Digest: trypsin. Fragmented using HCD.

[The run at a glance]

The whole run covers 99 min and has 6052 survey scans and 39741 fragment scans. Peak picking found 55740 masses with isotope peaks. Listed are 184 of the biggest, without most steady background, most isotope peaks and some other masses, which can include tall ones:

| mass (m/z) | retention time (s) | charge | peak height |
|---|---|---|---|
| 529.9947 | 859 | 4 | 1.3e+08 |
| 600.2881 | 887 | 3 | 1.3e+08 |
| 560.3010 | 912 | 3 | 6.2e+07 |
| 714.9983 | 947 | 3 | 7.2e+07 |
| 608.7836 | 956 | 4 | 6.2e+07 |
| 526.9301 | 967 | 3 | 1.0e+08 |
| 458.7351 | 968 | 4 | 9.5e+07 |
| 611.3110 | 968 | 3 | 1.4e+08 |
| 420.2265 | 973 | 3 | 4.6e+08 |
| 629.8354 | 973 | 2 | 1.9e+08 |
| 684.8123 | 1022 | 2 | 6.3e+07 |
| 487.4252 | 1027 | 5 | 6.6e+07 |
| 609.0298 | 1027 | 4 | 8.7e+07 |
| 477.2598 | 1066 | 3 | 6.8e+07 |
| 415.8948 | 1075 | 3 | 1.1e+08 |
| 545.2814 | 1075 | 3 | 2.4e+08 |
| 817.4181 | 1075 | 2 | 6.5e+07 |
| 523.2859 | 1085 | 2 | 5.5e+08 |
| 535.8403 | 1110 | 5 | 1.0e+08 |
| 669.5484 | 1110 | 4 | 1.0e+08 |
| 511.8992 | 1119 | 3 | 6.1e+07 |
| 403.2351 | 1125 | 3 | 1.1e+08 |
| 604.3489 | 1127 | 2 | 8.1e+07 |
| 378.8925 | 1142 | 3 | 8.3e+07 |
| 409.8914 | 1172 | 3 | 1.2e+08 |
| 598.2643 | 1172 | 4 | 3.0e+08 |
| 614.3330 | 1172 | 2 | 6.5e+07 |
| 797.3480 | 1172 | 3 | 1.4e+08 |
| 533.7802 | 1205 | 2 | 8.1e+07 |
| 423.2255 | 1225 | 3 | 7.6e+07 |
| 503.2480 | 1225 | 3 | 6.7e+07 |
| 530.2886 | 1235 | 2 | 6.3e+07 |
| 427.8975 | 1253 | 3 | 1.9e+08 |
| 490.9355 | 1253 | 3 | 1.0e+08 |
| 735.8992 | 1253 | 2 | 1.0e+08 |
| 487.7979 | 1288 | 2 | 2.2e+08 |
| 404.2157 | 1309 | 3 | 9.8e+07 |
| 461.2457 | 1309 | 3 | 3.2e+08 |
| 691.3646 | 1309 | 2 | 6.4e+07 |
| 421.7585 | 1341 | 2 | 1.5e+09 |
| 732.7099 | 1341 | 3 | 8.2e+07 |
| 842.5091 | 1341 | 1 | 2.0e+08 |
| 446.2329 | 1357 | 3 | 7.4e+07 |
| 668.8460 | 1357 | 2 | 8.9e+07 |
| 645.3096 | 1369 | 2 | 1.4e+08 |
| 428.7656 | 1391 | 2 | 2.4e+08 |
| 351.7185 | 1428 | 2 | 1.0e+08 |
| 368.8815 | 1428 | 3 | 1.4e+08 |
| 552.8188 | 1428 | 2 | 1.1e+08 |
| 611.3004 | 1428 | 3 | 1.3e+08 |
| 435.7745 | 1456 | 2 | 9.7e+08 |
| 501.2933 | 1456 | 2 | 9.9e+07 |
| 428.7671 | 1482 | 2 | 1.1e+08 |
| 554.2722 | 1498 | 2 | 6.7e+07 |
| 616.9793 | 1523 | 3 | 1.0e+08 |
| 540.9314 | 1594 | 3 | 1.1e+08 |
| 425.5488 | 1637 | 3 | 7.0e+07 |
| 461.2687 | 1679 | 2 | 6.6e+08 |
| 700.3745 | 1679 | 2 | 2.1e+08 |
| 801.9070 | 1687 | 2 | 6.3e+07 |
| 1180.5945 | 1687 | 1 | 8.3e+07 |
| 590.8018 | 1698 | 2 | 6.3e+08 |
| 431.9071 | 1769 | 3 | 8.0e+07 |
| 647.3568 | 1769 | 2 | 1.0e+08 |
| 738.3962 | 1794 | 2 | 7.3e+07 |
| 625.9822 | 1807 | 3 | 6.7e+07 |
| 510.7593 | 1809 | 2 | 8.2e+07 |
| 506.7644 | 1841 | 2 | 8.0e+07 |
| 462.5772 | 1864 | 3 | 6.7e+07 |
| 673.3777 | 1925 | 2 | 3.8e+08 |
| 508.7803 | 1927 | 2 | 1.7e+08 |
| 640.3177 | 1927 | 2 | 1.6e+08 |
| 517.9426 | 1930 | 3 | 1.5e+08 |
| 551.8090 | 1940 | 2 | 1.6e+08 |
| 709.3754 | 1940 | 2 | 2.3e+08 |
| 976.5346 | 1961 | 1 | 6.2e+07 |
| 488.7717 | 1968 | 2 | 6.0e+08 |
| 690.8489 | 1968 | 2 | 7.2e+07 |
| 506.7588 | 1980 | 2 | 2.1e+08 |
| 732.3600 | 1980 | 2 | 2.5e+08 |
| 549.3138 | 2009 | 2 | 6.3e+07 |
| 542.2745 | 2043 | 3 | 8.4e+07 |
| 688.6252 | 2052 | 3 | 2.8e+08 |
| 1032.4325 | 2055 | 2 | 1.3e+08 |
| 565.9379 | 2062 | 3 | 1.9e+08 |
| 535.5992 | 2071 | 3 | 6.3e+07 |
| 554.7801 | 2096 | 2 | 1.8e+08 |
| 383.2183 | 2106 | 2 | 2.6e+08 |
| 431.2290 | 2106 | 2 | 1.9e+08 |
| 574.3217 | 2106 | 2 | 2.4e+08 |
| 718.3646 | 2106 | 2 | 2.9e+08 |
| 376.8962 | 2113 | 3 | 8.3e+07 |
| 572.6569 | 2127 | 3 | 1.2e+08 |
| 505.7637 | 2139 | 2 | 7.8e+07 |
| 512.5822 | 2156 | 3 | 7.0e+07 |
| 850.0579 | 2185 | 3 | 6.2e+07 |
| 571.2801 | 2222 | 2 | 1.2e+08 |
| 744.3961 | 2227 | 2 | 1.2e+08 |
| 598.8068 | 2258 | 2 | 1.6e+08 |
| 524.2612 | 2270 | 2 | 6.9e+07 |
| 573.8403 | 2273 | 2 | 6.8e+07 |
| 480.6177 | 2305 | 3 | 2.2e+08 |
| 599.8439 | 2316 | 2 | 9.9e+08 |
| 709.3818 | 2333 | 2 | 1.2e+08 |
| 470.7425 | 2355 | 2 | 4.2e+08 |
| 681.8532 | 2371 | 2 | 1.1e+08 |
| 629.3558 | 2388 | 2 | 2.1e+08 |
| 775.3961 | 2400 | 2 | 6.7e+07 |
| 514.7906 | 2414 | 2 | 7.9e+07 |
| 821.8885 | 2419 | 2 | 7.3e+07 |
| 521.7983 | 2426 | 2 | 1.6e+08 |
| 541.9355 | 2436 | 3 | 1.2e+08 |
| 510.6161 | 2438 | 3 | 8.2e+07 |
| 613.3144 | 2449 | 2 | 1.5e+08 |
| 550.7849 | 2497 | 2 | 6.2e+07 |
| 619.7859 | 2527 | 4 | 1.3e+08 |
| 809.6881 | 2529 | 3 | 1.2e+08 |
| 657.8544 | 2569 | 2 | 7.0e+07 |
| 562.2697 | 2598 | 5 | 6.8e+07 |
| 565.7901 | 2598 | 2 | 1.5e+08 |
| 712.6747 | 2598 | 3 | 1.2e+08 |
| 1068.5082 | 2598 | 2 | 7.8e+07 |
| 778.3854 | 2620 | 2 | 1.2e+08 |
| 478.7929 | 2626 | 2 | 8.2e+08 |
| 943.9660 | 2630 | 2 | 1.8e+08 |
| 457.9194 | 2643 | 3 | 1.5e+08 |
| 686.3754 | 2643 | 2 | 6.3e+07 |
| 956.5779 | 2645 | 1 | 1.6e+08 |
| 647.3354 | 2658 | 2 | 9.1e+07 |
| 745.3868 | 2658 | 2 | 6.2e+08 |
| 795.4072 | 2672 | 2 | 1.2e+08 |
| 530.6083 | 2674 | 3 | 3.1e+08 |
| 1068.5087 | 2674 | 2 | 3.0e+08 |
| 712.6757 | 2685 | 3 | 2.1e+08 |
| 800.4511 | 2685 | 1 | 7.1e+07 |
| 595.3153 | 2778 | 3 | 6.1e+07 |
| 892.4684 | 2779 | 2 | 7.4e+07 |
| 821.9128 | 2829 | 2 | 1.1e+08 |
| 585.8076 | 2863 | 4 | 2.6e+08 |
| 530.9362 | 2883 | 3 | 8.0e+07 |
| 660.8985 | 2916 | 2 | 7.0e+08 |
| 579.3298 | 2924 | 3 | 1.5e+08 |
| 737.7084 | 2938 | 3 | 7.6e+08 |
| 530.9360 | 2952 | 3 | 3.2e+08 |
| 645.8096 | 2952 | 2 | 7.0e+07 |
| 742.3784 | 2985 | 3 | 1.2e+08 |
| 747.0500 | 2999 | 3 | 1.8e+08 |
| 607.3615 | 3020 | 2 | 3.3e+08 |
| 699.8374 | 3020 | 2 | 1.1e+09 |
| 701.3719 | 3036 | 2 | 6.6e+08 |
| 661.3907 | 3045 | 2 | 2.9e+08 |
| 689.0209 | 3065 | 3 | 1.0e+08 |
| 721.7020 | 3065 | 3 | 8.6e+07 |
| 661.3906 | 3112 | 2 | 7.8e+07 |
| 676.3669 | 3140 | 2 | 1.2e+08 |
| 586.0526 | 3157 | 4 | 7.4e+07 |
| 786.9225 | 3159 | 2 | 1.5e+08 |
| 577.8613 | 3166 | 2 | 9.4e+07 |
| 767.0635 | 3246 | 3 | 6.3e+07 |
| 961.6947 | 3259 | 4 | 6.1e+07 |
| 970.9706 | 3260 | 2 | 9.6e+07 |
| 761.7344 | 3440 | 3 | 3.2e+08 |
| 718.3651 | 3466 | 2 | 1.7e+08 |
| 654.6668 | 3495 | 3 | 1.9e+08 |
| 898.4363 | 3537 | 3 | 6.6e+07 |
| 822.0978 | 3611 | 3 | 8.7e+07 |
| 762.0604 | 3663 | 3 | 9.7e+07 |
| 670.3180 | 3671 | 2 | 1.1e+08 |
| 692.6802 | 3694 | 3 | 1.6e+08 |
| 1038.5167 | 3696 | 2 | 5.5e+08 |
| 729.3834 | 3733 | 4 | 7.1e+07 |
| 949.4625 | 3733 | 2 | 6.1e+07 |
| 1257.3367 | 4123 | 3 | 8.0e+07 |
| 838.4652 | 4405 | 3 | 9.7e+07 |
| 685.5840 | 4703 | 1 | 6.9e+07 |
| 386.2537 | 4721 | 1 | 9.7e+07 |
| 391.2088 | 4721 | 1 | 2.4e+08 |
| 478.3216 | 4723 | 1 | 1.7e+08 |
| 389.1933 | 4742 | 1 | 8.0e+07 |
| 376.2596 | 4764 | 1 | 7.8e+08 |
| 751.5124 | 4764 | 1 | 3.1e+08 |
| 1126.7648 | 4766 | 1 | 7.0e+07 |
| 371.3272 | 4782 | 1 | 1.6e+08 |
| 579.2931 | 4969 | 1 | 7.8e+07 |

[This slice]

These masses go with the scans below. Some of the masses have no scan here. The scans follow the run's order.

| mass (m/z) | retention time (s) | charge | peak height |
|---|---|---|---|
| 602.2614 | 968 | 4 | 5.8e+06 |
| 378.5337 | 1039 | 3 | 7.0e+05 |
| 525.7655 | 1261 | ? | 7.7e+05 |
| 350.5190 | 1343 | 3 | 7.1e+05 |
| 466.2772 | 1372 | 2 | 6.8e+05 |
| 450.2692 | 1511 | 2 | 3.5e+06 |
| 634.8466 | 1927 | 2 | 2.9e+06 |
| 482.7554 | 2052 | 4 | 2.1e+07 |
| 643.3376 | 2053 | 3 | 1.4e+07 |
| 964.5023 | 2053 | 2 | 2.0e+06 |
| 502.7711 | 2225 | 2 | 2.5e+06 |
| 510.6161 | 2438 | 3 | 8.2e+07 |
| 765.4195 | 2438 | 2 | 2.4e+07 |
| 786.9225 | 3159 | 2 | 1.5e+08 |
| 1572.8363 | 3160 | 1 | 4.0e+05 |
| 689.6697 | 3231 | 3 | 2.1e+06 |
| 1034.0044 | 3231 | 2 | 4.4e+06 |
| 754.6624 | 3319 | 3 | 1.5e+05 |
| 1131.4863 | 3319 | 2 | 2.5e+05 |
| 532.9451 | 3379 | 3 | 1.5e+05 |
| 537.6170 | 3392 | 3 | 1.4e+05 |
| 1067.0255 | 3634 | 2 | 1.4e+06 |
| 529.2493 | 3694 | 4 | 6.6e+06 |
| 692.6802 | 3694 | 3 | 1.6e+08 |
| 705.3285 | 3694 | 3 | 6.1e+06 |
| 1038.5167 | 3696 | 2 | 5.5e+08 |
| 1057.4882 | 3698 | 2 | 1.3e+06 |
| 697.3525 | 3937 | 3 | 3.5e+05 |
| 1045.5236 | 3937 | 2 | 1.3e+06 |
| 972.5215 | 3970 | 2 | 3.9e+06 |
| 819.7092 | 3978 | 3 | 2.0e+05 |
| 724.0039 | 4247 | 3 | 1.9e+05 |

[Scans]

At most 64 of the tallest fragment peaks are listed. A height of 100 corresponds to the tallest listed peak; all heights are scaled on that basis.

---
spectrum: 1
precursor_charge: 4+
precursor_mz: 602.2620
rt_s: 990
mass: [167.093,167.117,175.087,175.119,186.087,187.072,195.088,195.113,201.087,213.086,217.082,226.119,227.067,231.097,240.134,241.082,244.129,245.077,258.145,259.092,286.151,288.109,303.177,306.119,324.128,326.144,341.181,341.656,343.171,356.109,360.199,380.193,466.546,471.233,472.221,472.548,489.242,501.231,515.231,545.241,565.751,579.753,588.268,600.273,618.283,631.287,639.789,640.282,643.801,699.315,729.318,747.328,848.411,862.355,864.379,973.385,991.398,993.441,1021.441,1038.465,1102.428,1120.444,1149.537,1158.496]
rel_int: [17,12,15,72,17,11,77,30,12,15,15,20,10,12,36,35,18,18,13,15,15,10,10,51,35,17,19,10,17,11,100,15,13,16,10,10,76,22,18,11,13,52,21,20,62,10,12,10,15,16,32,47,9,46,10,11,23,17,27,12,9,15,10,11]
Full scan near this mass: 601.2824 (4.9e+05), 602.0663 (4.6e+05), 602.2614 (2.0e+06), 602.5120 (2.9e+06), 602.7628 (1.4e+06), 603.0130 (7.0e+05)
Best candidate: not identified

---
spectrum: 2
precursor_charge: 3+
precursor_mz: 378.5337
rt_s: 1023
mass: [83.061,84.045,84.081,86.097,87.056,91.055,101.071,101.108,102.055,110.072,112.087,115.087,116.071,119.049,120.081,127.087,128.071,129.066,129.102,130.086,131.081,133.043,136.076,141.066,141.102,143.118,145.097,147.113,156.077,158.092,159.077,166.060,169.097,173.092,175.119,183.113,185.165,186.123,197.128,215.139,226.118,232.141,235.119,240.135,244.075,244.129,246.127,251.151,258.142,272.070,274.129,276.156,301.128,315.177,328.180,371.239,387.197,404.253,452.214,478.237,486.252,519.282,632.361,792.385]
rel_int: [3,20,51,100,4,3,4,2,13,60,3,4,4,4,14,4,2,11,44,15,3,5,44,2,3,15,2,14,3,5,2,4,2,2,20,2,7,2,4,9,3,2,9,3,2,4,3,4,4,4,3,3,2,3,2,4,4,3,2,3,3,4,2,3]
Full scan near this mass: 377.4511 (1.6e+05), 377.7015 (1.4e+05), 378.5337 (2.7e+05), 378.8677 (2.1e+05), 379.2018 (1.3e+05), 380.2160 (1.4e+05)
Best candidate: VLEC(+57.02)LDKEK (confidence 0.99)
Ion assignments:
86.097 → imm L/I
84.081 → imm K-NH3
129.102 → y1-H2O
84.045 → imm E-H2O
130.086 → y1-NH3
147.113 → y1
102.055 → imm E
185.165 → a2
133.043 → imm C(cam)
258.142 → y2-H2O
519.282 → y4
404.253 → y3
276.156 → y2
792.385 → y6
452.214 → y7-H2O++
632.361 → y5
101.108 → imm K

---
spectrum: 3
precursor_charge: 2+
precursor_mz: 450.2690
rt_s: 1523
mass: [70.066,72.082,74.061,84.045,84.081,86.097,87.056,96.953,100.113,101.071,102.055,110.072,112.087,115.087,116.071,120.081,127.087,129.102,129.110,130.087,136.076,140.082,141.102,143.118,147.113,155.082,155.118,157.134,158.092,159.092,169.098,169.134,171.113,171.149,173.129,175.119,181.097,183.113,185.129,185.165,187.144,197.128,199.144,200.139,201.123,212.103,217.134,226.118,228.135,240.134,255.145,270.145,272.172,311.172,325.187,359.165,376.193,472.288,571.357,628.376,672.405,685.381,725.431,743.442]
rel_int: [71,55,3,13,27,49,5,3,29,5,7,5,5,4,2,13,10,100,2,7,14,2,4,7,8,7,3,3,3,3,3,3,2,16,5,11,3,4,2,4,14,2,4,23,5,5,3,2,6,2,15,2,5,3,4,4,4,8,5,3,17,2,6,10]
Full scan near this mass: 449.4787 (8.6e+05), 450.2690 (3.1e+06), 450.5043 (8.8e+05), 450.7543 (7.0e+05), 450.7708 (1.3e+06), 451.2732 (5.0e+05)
Best candidate: KGIESLPR (confidence 0.90)
Ion assignments:
70.066 → imm P
86.097 → imm L/I
84.081 → imm K-NH3
255.145 → y2-NH3
84.045 → imm E-H2O
175.119 → y1
472.288 → y4
102.055 → imm E
228.135 → y4-NH3++
272.172 → y2
112.087 → imm R-NH3
158.092 → y1-NH3
169.098 → b2-NH3

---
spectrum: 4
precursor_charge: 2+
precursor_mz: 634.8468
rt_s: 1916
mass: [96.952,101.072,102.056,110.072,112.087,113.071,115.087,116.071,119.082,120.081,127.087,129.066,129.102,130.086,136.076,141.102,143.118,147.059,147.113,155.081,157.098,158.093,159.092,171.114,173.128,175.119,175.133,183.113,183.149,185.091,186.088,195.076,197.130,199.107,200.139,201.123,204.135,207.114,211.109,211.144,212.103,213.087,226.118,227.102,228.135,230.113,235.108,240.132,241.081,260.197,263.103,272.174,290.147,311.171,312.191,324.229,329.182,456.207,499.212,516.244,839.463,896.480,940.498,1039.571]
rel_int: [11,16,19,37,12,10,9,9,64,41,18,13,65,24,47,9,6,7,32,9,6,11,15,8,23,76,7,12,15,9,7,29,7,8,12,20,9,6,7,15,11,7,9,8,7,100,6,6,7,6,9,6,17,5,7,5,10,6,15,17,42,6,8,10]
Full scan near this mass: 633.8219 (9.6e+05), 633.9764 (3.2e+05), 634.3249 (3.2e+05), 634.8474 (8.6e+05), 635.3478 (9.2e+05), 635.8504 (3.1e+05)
Best candidate: TQVTPLLPEDR (confidence 0.99)
Ion assignments:
230.113 → b2
175.119 → y1
839.463 → y7
102.056 → imm E
290.147 → y2
516.244 → y4
101.072 → imm Q
499.212 → y4-NH3
112.087 → imm R-NH3
158.093 → y1-NH3
212.103 → b2-H2O
329.182 → b3
1039.571 → y9
940.498 → y8
312.191 → TPL internal
213.087 → b2-NH3
324.229 → PLL internal
311.171 → b3-H2O

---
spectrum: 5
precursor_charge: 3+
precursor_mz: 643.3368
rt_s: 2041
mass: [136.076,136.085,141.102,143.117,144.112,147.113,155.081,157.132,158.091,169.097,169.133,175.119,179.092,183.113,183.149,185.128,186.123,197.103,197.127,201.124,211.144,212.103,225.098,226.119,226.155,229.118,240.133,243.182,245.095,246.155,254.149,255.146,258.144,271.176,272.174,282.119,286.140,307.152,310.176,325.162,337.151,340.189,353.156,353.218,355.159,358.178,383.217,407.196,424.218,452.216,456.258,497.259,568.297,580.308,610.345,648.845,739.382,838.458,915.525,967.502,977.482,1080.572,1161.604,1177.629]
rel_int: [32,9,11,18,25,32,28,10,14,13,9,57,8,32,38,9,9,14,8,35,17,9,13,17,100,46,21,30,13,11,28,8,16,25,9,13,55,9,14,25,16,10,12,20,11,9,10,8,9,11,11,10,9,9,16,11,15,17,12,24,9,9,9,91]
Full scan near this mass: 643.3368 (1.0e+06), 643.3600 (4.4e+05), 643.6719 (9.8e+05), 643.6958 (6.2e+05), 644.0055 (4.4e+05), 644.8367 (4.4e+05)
Best candidate: LDGLAGSHPIEVEINHAR (confidence 0.99)
Ion assignments:
1177.629 → y10
175.119 → y1
286.140 → b3
229.118 → b2
201.124 → a2
967.502 → y8
838.458 → y7
258.144 → a3
610.345 → y5
739.382 → y6
158.091 → y1-NH3
282.119 → GSH internal
353.156 → AGSH internal
648.845 → y11-H2O++
246.155 → y2
340.189 → PIE internal
383.217 → y3
497.259 → y4
580.308 → y10-H2O++
568.297 → PIEVE internal
1080.572 → y9

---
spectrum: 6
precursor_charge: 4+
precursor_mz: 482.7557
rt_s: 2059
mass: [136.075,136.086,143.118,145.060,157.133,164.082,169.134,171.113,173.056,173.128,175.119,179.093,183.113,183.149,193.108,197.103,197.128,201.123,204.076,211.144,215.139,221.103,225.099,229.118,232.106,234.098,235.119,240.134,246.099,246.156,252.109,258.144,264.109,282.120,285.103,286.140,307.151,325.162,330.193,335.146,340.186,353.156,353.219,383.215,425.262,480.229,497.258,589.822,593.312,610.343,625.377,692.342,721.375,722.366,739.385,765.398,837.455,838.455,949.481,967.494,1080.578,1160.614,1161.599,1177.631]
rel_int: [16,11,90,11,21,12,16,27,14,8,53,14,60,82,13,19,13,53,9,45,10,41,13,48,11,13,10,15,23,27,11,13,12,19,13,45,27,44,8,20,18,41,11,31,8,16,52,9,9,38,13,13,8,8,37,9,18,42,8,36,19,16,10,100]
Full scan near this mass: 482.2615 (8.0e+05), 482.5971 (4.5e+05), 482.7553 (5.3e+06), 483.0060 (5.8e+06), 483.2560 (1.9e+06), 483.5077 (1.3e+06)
Same neutral mass as scan 5, in a different charge state and at about the same time. The peaks in common include that scan's y3, y4, y5, y6, y7, y8, y9 and y10.
Best candidate: LDGLAGSHPIEVEINHAR (confidence 0.99)
Ion assignments:
1177.631 → y10
143.118 → GL-CO internal
183.149 → PI-CO internal
201.123 → a2
175.119 → y1
497.258 → y4
229.118 → b2
286.140 → b3
211.144 → PI internal
838.455 → y7
353.156 → AGSH internal
610.343 → y5
739.385 → y6
967.494 → y8
383.215 → y3
246.156 → y2
171.113 → GL internal
282.120 → GSH internal
1080.578 → y9
197.103 → SH-CO internal
340.186 → PIE internal
1160.614 → y10-NH3
480.229 → y4-NH3
173.056 → DG internal
258.144 → a3
225.099 → SH internal
264.109 → GSH-H2O internal
252.109 → NH internal
145.060 → GS internal
235.119 → HP internal
765.398 → y14++
593.312 → y5-NH3
721.375 → y6-H2O
949.481 → y8-H2O

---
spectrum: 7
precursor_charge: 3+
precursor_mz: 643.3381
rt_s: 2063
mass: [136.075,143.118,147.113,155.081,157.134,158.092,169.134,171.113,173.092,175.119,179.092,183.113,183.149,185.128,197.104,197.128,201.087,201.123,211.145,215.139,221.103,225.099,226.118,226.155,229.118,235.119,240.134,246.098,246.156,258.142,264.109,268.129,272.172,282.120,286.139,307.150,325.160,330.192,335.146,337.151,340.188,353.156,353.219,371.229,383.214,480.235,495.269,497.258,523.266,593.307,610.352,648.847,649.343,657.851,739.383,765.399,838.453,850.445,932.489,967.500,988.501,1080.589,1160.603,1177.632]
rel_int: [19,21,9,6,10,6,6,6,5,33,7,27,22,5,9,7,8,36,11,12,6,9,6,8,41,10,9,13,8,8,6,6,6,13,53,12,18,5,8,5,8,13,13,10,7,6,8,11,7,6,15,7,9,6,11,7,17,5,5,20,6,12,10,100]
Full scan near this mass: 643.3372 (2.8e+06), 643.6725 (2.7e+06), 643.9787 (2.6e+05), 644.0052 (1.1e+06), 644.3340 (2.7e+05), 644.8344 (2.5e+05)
Same neutral mass as scan 6, in a different charge state and at about the same time. The peaks in common include scan 6's y3, y4, y6, y7, y8, y9, y10 and y14++.
Best candidate: LDGLAGSHPIEVEINHAR (confidence 0.99)
Ion assignments:
1177.632 → y10
286.139 → b3
229.118 → b2
201.123 → a2
175.119 → y1
183.149 → PI-CO internal
143.118 → GL-CO internal
967.500 → y8
838.453 → y7
353.156 → AGSH internal
282.120 → GSH internal
1080.589 → y9
739.383 → y6
497.258 → y4
211.145 → PI internal
157.134 → LA-CO internal
1160.603 → y10-NH3
235.119 → HP internal
197.104 → SH-CO internal
649.343 → y11-NH3++
225.099 → SH internal
258.142 → a3
246.156 → y2
340.188 → PIE internal
648.847 → y11-H2O++
765.399 → y14++
383.214 → y3
158.092 → y1-NH3
264.109 → GSH-H2O internal
480.235 → y4-NH3
171.113 → GL internal
268.129 → b3-H2O
593.307 → y5-NH3
657.851 → y11++
185.128 → LA internal
850.445 → y16++

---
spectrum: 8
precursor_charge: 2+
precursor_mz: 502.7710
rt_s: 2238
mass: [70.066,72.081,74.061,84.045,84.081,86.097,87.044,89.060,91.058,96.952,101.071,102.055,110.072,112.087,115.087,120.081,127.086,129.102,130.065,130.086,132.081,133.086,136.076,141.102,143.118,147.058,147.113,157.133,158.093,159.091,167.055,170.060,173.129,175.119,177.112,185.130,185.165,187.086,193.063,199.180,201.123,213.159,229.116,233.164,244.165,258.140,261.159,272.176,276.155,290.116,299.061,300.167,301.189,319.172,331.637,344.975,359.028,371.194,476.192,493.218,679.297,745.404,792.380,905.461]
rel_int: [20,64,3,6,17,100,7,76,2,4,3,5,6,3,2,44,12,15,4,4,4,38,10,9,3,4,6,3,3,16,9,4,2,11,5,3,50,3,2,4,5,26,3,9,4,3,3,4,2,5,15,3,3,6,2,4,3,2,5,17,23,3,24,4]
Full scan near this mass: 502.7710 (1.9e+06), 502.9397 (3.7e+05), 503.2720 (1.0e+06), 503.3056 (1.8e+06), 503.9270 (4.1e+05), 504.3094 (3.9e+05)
Best candidate: VLLWC(+71.04)GSR (confidence 0.90)
Ion assignments:
86.097 → imm L/I
72.081 → imm V
185.165 → a2
213.159 → b2
792.380 → y6
679.297 → y5
493.218 → y4
159.091 → imm W
175.119 → y1
319.172 → y3
476.192 → y4-NH3
905.461 → y7
112.087 → imm R-NH3
158.093 → y1-NH3
331.637 → y5-NH3++

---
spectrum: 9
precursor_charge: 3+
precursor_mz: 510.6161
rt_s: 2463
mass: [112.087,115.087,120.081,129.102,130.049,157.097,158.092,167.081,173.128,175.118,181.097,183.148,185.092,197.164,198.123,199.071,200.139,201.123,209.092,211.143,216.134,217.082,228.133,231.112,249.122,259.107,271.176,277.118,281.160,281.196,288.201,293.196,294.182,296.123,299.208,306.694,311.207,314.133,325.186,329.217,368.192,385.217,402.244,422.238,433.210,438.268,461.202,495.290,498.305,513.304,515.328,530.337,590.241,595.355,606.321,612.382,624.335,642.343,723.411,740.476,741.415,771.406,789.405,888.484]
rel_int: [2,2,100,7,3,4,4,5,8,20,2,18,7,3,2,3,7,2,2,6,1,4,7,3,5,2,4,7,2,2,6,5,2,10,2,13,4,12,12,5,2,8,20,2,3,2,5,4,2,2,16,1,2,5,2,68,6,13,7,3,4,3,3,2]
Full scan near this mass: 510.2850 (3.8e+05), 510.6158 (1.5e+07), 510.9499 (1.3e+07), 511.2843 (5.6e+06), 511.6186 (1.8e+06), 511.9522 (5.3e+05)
Best candidate: KSLPSEFEPINLR (confidence 0.99)
Ion assignments:
120.081 → imm F
612.382 → y5
402.244 → y3
175.118 → y1
183.148 → LP-CO internal
515.328 → y4
306.694 → y5++
642.343 → b6
325.186 → PIN internal
314.133 → PSE internal
296.123 → PSE-H2O internal
173.128 → SL-CO internal
385.217 → y3-NH3
228.133 → IN internal
277.118 → EF internal
723.411 → y6-H2O
185.092 → PS internal
200.139 → IN-CO internal
288.201 → y2
624.335 → b6-H2O
211.143 → LP internal
595.355 → y5-NH3
461.202 → PSEF internal
329.217 → b3
249.122 → EF-CO internal
167.081 → PS-H2O internal
741.415 → y6
158.092 → y1-NH3
495.290 → b5-H2O
157.097 → PS-CO internal
271.176 → y2-NH3
217.082 → SE internal
311.207 → b3-H2O
789.405 → b7
771.406 → b7-H2O
199.071 → SE-H2O internal
888.484 → y7
590.241 → PSEFE internal
112.087 → imm R-NH3
201.123 → SL internal
259.107 → EF-H2O internal
198.123 → b2-H2O
498.305 → y4-NH3
513.304 → b5
438.268 → PINL internal
216.134 → b2

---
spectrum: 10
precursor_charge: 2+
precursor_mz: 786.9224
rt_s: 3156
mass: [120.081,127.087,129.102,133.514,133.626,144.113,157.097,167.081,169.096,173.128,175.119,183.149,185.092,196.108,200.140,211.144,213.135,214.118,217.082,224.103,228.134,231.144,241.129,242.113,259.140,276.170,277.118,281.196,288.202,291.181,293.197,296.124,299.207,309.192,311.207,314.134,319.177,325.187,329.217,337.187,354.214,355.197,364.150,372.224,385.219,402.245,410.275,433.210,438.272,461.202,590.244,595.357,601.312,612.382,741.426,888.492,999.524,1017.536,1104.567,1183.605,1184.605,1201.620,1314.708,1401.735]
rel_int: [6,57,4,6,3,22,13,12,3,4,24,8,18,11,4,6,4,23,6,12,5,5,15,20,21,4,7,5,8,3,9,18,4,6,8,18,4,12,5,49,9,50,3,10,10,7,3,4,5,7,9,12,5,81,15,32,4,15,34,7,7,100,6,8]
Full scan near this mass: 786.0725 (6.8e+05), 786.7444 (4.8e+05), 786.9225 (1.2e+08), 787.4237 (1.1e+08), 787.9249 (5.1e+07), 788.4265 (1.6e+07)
Relative to scan 9, this peptide measures about 43.00 Da heavier. Recurring here: scan 9's y1, y2, y3, y5, y6 and y7. Moved by the same mass: scan 9's b2 to 259.140, b3 to 372.224.
Best candidate: K(+43.01)SLPSEFEPINLR (confidence 0.85); else (+43.01)-KSLPSEFEPINLR (confidence 0.05)
Ion assignments for the leading candidate:
1201.620 → y10
612.382 → y5
355.197 → b3-NH3
1104.567 → y9
888.492 → y7
175.119 → y1
144.113 → a1
259.140 → b2
242.113 → b2-NH3
314.134 → PSE internal
185.092 → PS internal
296.124 → PSE-H2O internal
1017.536 → y8
241.129 → b2-H2O
741.426 → y6
157.097 → PS-CO internal
325.187 → PIN internal
595.357 → y5-NH3
167.081 → PS-H2O internal
372.224 → b3
385.219 → y3-NH3
354.214 → b3-H2O
590.244 → PSEFE internal
1401.735 → y12
288.202 → y2
183.149 → LP-CO internal
1184.605 → y10-H2O 13C
402.245 → y3
277.118 → EF internal
461.202 → PSEF internal
1183.605 → y10-H2O
211.144 → LP internal
1314.708 → y11
120.081 → imm F
217.082 → SE internal
231.144 → a2
601.312 → y10++
438.272 → PINL internal
228.134 → IN internal
200.140 → IN-CO internal
999.524 → y8-H2O
364.150 → SEF internal

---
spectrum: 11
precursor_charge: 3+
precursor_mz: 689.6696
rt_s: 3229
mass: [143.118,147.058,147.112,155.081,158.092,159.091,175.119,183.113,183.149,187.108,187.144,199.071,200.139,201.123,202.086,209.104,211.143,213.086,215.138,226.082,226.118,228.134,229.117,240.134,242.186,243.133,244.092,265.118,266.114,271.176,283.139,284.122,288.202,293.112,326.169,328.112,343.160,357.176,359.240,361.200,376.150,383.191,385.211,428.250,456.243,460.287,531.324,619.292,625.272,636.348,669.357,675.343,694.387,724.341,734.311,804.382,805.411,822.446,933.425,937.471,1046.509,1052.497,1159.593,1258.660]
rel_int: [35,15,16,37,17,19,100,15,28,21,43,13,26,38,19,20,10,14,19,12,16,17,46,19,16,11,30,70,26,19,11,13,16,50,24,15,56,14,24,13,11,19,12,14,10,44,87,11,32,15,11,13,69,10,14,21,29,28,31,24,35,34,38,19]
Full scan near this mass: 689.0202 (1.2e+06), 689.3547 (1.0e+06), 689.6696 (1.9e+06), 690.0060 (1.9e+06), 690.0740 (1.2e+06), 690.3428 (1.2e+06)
Best candidate: VENLYEGPLDDQYATAIR (confidence 0.99)
Ion assignments:
175.119 → y1
531.324 → y5
694.387 → y6
343.160 → b3
229.117 → b2
460.287 → y4
201.123 → a2
1052.497 → y9
805.411 → y7-NH3
822.446 → y7
266.114 → EGP-H2O internal
359.240 → y3
326.169 → PLD internal
937.471 → y8
383.191 → GPLD internal
271.176 → y2-NH3
158.092 → y1-NH3
288.202 → y2
357.176 → ENL internal
428.250 → a4
284.122 → EGP internal
456.243 → b4

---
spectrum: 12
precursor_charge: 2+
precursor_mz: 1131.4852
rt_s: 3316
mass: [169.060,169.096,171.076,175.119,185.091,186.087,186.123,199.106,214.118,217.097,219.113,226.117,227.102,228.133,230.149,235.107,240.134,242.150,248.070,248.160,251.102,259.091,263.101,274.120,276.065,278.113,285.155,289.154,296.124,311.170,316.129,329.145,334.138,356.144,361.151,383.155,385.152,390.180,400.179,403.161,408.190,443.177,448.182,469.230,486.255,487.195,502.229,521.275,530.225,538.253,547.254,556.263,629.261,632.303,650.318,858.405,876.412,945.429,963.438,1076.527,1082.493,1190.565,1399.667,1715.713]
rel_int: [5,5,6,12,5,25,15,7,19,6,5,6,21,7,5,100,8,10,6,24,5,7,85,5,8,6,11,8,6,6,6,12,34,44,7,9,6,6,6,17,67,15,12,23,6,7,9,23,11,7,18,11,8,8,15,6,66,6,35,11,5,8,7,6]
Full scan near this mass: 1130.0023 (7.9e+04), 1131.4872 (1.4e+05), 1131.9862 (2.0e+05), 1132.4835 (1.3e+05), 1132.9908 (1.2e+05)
Best candidate: DFANVDC(+57.02)SYNLSPEELC(+57.02)TK (confidence 0.99)
Ion assignments:
235.107 → a2
263.101 → b2
408.190 → y3
876.412 → y7
356.144 → PEE internal
963.438 → y8
334.138 → b3
186.087 → AN internal
248.160 → y2
469.230 → PEEL internal
521.275 → y4
227.102 → PE internal
214.118 → NV internal
547.254 → b5
403.161 → ELC(+57.02) internal
443.177 → SPEE internal
186.123 → NV-CO internal
650.318 → y5
329.145 → NVD internal
448.182 → b4
530.225 → b5-NH3
1076.527 → y9
285.155 → ANV internal
1190.565 → y10
629.261 → PEELC(+57.02) internal
276.065 → DC(+57.02) internal
632.303 → y5-H2O
199.106 → PE-CO internal
259.091 → EE internal
228.133 → NL internal
316.129 → b3-H2O
390.180 → y3-H2O
858.405 → y7-H2O
400.179 → ANVD internal
385.152 → ELC(+57.02)-H2O internal
278.113 → YN internal
248.070 → C(+57.02)S internal
945.429 → y8-H2O
1715.713 → y14
230.149 → y2-H2O
274.120 → LC(+57.02) internal
251.102 → SY internal
185.091 → SP internal
219.113 → FA internal

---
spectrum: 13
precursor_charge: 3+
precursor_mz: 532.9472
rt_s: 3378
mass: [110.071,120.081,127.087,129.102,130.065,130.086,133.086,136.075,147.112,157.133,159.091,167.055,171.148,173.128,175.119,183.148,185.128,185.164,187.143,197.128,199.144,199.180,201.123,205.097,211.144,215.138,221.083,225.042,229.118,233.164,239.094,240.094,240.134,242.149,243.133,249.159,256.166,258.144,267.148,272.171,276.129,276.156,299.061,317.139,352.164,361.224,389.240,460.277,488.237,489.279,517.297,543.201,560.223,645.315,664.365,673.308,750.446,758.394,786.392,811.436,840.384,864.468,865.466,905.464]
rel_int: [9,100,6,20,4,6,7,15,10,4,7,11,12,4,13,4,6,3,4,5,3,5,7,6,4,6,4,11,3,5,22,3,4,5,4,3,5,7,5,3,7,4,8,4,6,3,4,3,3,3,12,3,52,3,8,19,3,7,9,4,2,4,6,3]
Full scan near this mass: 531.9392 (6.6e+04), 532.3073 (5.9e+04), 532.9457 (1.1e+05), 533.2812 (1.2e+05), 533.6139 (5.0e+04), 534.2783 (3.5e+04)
Best candidate: RC(+57.02)QDLLFFGALEK (confidence 0.99)
Ion assignments:
120.081 → imm F
560.223 → b4
129.102 → y1-H2O
673.308 → b5
517.297 → y5
147.112 → y1
786.392 → b6
664.365 → y6
758.394 → a6
258.144 → y2-H2O
201.123 → DL-CO internal
215.138 → LE-CO internal
205.097 → FG internal
130.086 → y1-NH3
352.164 → FFG internal
185.128 → AL internal
242.149 → GAL internal
157.133 → AL-CO internal
389.240 → y3
317.139 → b2
276.156 → y2
811.436 → y7
243.133 → LE internal
229.118 → DL internal
543.201 → b4-NH3
460.277 → y4
645.315 → a5

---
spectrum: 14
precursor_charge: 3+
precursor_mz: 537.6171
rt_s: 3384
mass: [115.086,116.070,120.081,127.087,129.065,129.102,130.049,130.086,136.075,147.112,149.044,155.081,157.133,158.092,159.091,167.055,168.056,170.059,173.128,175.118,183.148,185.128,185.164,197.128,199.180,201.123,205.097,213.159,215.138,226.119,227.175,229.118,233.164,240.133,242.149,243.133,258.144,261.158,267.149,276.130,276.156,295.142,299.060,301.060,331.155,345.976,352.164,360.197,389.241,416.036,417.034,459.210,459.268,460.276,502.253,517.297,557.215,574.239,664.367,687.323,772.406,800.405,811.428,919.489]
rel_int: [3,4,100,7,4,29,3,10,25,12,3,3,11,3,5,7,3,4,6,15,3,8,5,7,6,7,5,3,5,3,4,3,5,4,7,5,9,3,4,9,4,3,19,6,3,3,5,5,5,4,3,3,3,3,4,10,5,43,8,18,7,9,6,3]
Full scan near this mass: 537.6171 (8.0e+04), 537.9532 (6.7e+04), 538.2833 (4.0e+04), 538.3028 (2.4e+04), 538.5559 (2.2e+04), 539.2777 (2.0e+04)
Against scan 13, this peptide measures about 14.01 Da heavier. Recurring here: that scan's y1, y2, y3, y4, y5, y6 and y7. Shifted by that mass: scan 13's b2 to 331.155, b4 to 574.239, b5 to 687.323, b6 to 800.405.
Best candidate: R(+14.02)C(+57.02)QDLLFFGALEK (confidence 0.80); else RC(+57.02)QD(+14.02)LLFFGALEK (confidence 0.05)
Ion assignments for the leading candidate:
120.081 → imm F
574.239 → b4
129.102 → y1-H2O
687.323 → b5
147.112 → y1
157.133 → AL-CO internal
517.297 → y5
130.086 → y1-NH3
258.144 → y2-H2O
800.405 → b6
664.367 → y6
185.128 → AL internal
201.123 → DL-CO internal
242.149 → GAL internal
811.428 → y7
199.180 → LL-CO internal
233.164 → LF-CO internal
215.138 → LE-CO internal
205.097 → FG internal
557.215 → b4-NH3
389.241 → y3
243.133 → LE internal
352.164 → FFG internal
267.149 → FF-CO internal
129.065 → GA internal
227.175 → LL internal
276.156 → y2
460.276 → y4
331.155 → b2
229.118 → DL internal
261.158 → LF internal
295.142 → FF internal
459.210 → b3

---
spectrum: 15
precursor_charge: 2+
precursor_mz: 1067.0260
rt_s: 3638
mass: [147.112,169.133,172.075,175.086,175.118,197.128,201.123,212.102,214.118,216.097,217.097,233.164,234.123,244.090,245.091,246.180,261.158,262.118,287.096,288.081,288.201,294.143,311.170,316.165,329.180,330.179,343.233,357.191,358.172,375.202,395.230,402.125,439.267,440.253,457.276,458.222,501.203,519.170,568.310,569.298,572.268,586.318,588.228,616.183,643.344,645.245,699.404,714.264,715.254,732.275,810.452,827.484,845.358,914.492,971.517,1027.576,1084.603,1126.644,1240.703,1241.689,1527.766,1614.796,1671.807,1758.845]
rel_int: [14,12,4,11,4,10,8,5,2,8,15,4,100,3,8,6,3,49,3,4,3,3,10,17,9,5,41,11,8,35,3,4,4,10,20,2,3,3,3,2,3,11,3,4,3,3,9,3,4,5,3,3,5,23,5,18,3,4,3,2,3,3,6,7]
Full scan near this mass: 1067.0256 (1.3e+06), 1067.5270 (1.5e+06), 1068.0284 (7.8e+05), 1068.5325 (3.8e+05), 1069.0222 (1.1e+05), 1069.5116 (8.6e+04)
Best candidate: NFLSGSD(+57.02)DNVISQIENPVK (confidence 0.40); else NFLSGSDD(+57.02)NVISQIENPVK (confidence 0.35)
Ion assignments for the leading candidate:
234.123 → a2
262.118 → b2
343.233 → y3
375.202 → b3
914.492 → y8
457.276 → y4
1027.576 → y9
147.112 → y1
169.133 → PV-CO internal
586.318 → y5
357.191 → b3-H2O
197.128 → PV internal
311.170 → NPV internal
440.253 → y4-NH3
699.404 → y6
329.180 → ISQ internal
358.172 → b3-NH3
216.097 → SQ internal
201.123 → LS internal
245.091 → b2-NH3
1758.845 → y16
1671.807 → y15
246.180 → y2
212.102 → NP internal
288.081 → D(+57.02)D internal
233.164 → FL-CO internal
439.267 → y4-H2O
1126.644 → y10
402.125 → D(+57.02)DN internal
568.310 → y5-H2O
261.158 → FL internal
244.090 → EN internal
1527.766 → y13
1614.796 → y14
458.222 → SQIE internal
214.118 → NV internal

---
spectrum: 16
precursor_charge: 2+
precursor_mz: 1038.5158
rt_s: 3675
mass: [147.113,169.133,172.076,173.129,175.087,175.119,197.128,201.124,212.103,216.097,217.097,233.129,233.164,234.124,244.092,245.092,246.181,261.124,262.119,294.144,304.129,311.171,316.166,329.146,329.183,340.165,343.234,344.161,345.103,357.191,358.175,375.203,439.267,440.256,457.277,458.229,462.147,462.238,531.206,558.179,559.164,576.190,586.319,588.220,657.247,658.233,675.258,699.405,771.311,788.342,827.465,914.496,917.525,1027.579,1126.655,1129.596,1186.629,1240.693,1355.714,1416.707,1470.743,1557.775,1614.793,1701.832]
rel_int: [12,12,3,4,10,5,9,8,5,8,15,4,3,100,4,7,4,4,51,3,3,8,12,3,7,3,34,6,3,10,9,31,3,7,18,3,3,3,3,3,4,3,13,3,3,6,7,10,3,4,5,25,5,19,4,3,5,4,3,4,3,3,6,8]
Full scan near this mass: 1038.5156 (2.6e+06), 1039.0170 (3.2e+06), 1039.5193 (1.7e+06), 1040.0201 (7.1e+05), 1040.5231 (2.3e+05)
Best candidate: NFLSGSDDNVISQIENPVK (confidence 0.99)
Ion assignments:
234.124 → a2
262.119 → b2
343.234 → y3
375.203 → b3
914.496 → y8
1027.579 → y9
457.277 → y4
586.319 → y5
147.113 → y1
169.133 → PV-CO internal
699.405 → y6
357.191 → b3-H2O
358.175 → b3-NH3
197.128 → PV internal
311.171 → NPV internal
1701.832 → y16
216.097 → SQ internal
201.124 → LS internal
245.092 → b2-NH3
329.183 → ISQ internal
1614.793 → y15
212.103 → NP internal
827.465 → y7
246.181 → y2
1126.655 → y10
1240.693 → y11
244.092 → EN internal
173.129 → LS-CO internal
329.146 → DNV internal
1557.775 → y14
1470.743 → y13
439.267 → y4-H2O
462.238 → b4
1355.714 → y12
345.103 → DDN internal

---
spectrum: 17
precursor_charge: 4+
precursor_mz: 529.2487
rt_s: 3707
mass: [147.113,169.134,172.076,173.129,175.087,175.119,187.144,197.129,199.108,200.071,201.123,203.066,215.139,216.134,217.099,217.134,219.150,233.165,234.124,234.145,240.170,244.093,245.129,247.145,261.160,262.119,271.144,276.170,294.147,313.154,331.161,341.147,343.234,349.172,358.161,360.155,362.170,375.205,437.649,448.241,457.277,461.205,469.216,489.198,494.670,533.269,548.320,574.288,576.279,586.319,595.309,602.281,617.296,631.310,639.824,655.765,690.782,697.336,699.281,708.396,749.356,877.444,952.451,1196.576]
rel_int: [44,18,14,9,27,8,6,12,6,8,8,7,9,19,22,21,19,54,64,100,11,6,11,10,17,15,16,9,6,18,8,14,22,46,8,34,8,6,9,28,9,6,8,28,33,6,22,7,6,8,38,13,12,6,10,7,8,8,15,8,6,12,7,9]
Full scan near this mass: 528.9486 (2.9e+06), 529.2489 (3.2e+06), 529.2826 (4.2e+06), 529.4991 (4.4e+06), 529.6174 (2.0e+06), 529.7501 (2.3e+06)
Best candidate: no confident match

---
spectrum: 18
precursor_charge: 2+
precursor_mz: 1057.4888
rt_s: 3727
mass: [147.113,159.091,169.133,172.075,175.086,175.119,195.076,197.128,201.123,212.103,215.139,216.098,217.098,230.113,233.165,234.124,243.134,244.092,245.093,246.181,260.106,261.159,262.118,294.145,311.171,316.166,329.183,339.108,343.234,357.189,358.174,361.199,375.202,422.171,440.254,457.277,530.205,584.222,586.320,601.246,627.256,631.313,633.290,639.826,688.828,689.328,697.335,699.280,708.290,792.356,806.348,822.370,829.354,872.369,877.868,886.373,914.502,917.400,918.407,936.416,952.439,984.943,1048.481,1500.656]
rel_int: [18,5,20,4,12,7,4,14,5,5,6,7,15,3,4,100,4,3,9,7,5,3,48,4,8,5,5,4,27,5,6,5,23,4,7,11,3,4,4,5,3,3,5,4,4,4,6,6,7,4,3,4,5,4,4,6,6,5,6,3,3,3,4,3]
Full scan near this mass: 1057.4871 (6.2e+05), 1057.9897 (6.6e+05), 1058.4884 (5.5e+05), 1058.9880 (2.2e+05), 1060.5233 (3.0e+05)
Relative to scan 16, the neutral mass is about 37.95 Da heavier. The peaks in common include scan 16's b2, b3, y1, y2, y3, y4, y5 and y8.
Best candidate: NFLSGSDDNVISQIENPVK + a calcium ion in place of two protons (+37.947 Da) (site open) (confidence 0.90)
Ion assignments:
234.124 → a2
262.118 → b2
343.234 → y3
375.202 → b3
169.133 → PV-CO internal
147.113 → y1
197.128 → PV internal
457.277 → y4
245.093 → b2-NH3
311.171 → NPV internal
440.254 → y4-NH3
246.181 → y2
216.098 → SQ internal
358.174 → b3-NH3
697.335 → y12++
215.139 → IE-CO internal
914.502 → y8
357.189 → b3-H2O
329.183 → ISQ internal
201.123 → LS internal
212.103 → NP internal
689.328 → y12-NH3++ 13C
688.828 → y12-NH3++
233.165 → FL-CO internal
1048.481 → parent-H2O++
243.134 → IE internal
586.320 → y5
244.092 → EN internal
261.159 → FL internal

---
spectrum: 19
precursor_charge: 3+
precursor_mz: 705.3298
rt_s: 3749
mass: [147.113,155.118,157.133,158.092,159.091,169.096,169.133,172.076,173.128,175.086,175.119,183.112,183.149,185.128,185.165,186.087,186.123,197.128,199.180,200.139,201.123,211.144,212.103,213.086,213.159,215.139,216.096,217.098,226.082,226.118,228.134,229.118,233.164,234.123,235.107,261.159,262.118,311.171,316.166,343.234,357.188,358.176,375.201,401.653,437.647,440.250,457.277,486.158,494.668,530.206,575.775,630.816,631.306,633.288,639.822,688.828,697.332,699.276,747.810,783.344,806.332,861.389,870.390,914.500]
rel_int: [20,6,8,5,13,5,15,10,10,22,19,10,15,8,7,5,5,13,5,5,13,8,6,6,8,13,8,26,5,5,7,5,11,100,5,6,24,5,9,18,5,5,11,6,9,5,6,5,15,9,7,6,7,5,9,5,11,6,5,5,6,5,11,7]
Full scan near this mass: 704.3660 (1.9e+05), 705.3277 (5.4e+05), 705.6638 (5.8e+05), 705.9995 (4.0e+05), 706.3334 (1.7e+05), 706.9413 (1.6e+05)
Best candidate: NFLSGSDDNVISQIENPVK with a calcium ion in place of two protons (+37.947 Da); the site is not settled (confidence 0.40)
Ion assignments:
234.123 → a2
262.118 → b2
147.113 → y1
343.234 → y3
375.201 → b3
870.390 → y16++
697.332 → y12++
914.500 → y8
457.277 → y4
358.176 → b3-NH3
440.250 → y4-NH3
861.389 → y16-H2O++
357.188 → b3-H2O
311.171 → NPV internal
688.828 → y12-NH3++

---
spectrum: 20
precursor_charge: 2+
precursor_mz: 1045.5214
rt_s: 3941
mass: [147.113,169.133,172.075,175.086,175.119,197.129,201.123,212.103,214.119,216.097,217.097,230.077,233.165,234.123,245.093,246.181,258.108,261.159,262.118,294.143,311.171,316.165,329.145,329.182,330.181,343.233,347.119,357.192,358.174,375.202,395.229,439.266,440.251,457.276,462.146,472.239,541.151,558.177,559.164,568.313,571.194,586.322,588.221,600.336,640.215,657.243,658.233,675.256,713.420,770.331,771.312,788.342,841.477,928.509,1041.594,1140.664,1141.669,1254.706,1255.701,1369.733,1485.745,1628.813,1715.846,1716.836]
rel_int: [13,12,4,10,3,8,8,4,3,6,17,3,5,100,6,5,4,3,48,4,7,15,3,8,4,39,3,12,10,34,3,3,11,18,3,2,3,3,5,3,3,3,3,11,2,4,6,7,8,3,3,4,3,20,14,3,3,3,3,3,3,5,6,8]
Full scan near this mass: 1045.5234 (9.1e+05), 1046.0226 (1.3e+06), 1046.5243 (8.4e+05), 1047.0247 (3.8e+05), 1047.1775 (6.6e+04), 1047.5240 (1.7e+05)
Relative to scan 16, this peptide measures about 14.01 Da heavier. The peaks in common include scan 16's b2, b3, y1, y2, y3 and y4. Shifted by that mass: scan 16's y5 to 600.336, y6 to 713.420, y7 to 841.477, y8 to 928.509, y9 to 1041.594.
Best candidate: NFLSGSDDNVISQIE(+14.02)NPVK (confidence 0.85)
Ion assignments:
234.123 → a2
262.118 → b2
343.233 → y3
375.202 → b3
928.509 → y8
457.276 → y4
1041.594 → y9
147.113 → y1
169.133 → PV-CO internal
357.192 → b3-H2O
600.336 → y5
440.251 → y4-NH3
358.174 → b3-NH3
197.129 → PV internal
1716.836 → y16 13C
329.182 → ISQ internal
713.420 → y6
201.123 → LS internal
311.171 → NPV internal
1715.846 → y16
216.097 → SQ internal
245.093 → b2-NH3
233.165 → FL-CO internal
1628.813 → y15
246.181 → y2
212.103 → NP internal
258.108 → E(+14.02)N internal
1255.701 → y11 13C
841.477 → y7
261.159 → FL internal
1254.706 → y11
1141.669 → y10 13C
329.145 → DNV internal
214.119 → NV internal
1140.664 → y10
439.266 → y4-H2O
1369.733 → y12
347.119 → SGSD internal
230.077 → DN internal
472.239 → SQIE(+14.02) internal

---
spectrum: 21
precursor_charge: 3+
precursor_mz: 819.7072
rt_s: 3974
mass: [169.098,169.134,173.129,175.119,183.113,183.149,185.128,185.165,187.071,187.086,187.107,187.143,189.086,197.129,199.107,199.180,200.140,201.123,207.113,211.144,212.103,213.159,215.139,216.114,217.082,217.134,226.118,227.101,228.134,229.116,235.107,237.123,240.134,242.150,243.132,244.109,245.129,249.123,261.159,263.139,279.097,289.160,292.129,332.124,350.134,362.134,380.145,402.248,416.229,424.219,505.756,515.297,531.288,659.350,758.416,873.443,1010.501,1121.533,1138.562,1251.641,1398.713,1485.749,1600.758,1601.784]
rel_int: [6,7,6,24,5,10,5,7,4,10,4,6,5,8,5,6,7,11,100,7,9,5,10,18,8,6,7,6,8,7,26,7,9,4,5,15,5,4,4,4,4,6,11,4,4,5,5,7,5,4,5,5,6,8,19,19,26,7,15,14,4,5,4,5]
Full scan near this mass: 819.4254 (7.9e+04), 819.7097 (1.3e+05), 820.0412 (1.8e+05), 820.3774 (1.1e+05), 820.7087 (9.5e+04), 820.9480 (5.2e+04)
Best candidate: SFGWDTYDSFLQHDVQELNR (confidence 0.99)
Ion assignments:
207.113 → a2
1010.501 → y8
235.107 → b2
175.119 → y1
758.416 → y6
873.443 → y7
216.114 → GW-CO internal
244.109 → GW internal
1138.562 → y9
1251.641 → y10
292.129 → b3
215.139 → EL-CO internal
659.350 → y5
217.082 → DT internal
228.134 → VQ internal
200.140 → VQ-CO internal
402.248 → y3
1121.533 → y9-NH3
289.160 → y2
531.288 → y4
362.134 → DTY-H2O internal
243.132 → EL internal
1485.749 → y12
505.756 → y8++
189.086 → DT-CO internal
380.145 → DTY internal
1600.758 → y13
1398.713 → y11
242.150 → LQ internal
261.159 → FL internal
332.124 → DSF-H2O internal
350.134 → DSF internal
279.097 → YD internal

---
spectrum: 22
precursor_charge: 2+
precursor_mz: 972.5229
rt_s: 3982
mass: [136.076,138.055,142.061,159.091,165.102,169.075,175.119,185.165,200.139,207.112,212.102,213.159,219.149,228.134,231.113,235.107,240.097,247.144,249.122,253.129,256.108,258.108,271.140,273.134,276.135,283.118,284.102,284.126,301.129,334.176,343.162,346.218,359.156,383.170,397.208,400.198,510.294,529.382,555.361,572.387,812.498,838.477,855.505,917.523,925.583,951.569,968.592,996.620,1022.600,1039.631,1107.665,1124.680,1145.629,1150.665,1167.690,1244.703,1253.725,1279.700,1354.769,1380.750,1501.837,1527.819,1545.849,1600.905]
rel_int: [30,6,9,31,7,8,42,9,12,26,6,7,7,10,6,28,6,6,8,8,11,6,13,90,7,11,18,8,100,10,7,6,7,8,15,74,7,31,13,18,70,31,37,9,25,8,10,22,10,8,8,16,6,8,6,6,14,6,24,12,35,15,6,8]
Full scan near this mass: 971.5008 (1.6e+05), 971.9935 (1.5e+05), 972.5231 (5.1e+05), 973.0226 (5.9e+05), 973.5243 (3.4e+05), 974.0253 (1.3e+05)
Best candidate: NWVFTEQALPADLIK(+43.01)R (confidence 0.65)
Ion assignments:
301.129 → b2
273.134 → a2
400.198 → b3
175.119 → y1
855.505 → y7
159.091 → imm W
838.477 → y7-NH3
284.102 → b2-NH3
572.387 → y4
397.208 → LPAD internal
1527.819 → y13-NH3
555.361 → y4-NH3
1380.750 → y12-NH3
283.118 → b2-H2O
968.592 → y8
1022.600 → y9-NH3
951.569 → y8-NH3
1150.665 → y10-NH3
249.122 → FT internal
383.170 → b3-NH3
284.126 → PAD internal
1039.631 → y9
510.294 → PADLI internal
359.156 → TEQ internal
219.149 → VF-CO internal
247.144 → VF internal
240.097 → EQ-H2O internal
1279.700 → y11-NH3
231.113 → FT-H2O internal
346.218 → y2
258.108 → EQ internal
1167.690 → y10

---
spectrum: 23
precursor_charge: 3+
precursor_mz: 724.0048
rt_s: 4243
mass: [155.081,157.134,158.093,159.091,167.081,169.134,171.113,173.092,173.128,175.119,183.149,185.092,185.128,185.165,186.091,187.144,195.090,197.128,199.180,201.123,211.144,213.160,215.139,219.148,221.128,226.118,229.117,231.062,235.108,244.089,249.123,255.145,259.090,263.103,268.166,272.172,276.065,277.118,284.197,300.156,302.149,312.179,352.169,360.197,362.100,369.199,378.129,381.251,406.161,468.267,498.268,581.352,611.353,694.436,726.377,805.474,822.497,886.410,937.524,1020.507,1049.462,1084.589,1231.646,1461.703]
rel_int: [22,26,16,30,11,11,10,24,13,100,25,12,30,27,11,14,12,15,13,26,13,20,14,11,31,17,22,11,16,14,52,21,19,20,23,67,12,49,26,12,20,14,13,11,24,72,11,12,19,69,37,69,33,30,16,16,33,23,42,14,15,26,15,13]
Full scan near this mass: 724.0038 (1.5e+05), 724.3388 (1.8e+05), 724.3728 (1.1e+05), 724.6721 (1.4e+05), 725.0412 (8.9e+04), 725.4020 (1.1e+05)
Best candidate: ATFEEMDDFFDQIIVGHR (confidence 0.99)
Ion assignments:
175.119 → y1
369.199 → y3
581.352 → y5
468.267 → y4
937.524 → y8
822.497 → y7
694.436 → y6
1084.589 → y9
362.100 → MDD internal
173.092 → b2
155.081 → b2-H2O
302.149 → b3-H2O
406.161 → FEE internal
805.474 → y7-NH3
158.093 → y1-NH3
312.179 → y2
352.169 → y3-NH3
1461.703 → y12
378.129 → DDF internal

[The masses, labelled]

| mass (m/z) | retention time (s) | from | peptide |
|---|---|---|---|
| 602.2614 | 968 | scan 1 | unlabelled |
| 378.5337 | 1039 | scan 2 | VLEC(+57.02)LDKEK |
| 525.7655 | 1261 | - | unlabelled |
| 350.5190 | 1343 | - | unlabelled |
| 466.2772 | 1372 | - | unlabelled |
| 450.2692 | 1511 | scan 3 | KGIESLPR |
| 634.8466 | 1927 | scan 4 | TQVTPLLPEDR |
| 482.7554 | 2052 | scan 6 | LDGLAGSHPIEVEINHAR |
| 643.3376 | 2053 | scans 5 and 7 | LDGLAGSHPIEVEINHAR |
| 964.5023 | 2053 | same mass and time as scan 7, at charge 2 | LDGLAGSHPIEVEINHAR |
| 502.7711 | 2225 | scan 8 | VLLWC(+71.04)GSR |
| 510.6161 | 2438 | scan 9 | KSLPSEFEPINLR |
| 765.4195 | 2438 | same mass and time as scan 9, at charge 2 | KSLPSEFEPINLR |
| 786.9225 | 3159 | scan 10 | K(+43.01)SLPSEFEPINLR (site uncertain) |
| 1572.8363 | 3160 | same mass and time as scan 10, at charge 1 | K(+43.01)SLPSEFEPINLR (site uncertain) |
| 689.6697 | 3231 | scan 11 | VENLYEGPLDDQYATAIR |
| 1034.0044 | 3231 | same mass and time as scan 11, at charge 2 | VENLYEGPLDDQYATAIR |
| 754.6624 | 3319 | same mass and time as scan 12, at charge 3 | DFANVDC(+57.02)SYNLSPEELC(+57.02)TK |
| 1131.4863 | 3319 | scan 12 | DFANVDC(+57.02)SYNLSPEELC(+57.02)TK |
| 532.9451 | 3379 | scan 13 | RC(+57.02)QDLLFFGALEK |
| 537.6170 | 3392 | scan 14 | R(+14.02)C(+57.02)QDLLFFGALEK (site uncertain) |
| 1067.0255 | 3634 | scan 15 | NFLSGSD(+57.02)DNVISQIENPVK (only a guess) |
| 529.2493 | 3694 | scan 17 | unlabelled |
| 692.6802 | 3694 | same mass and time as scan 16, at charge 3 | NFLSGSDDNVISQIENPVK |
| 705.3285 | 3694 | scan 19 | NFLSGSDDNVISQIENPVK and a calcium ion in place of two protons (+37.947 Da), position not fixed by the fragments (only a guess) |
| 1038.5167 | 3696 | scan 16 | NFLSGSDDNVISQIENPVK |
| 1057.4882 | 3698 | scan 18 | NFLSGSDDNVISQIENPVK with a calcium ion in place of two protons (+37.947 Da) (unlocalised) |
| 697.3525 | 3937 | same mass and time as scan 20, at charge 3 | NFLSGSDDNVISQIE(+14.02)NPVK |
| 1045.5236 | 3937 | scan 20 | NFLSGSDDNVISQIE(+14.02)NPVK |
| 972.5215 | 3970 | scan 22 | NWVFTEQALPADLIK(+43.01)R (uncertain) |
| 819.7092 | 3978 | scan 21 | SFGWDTYDSFLQHDVQELNR |
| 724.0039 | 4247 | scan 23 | ATFEEMDDFFDQIIVGHR |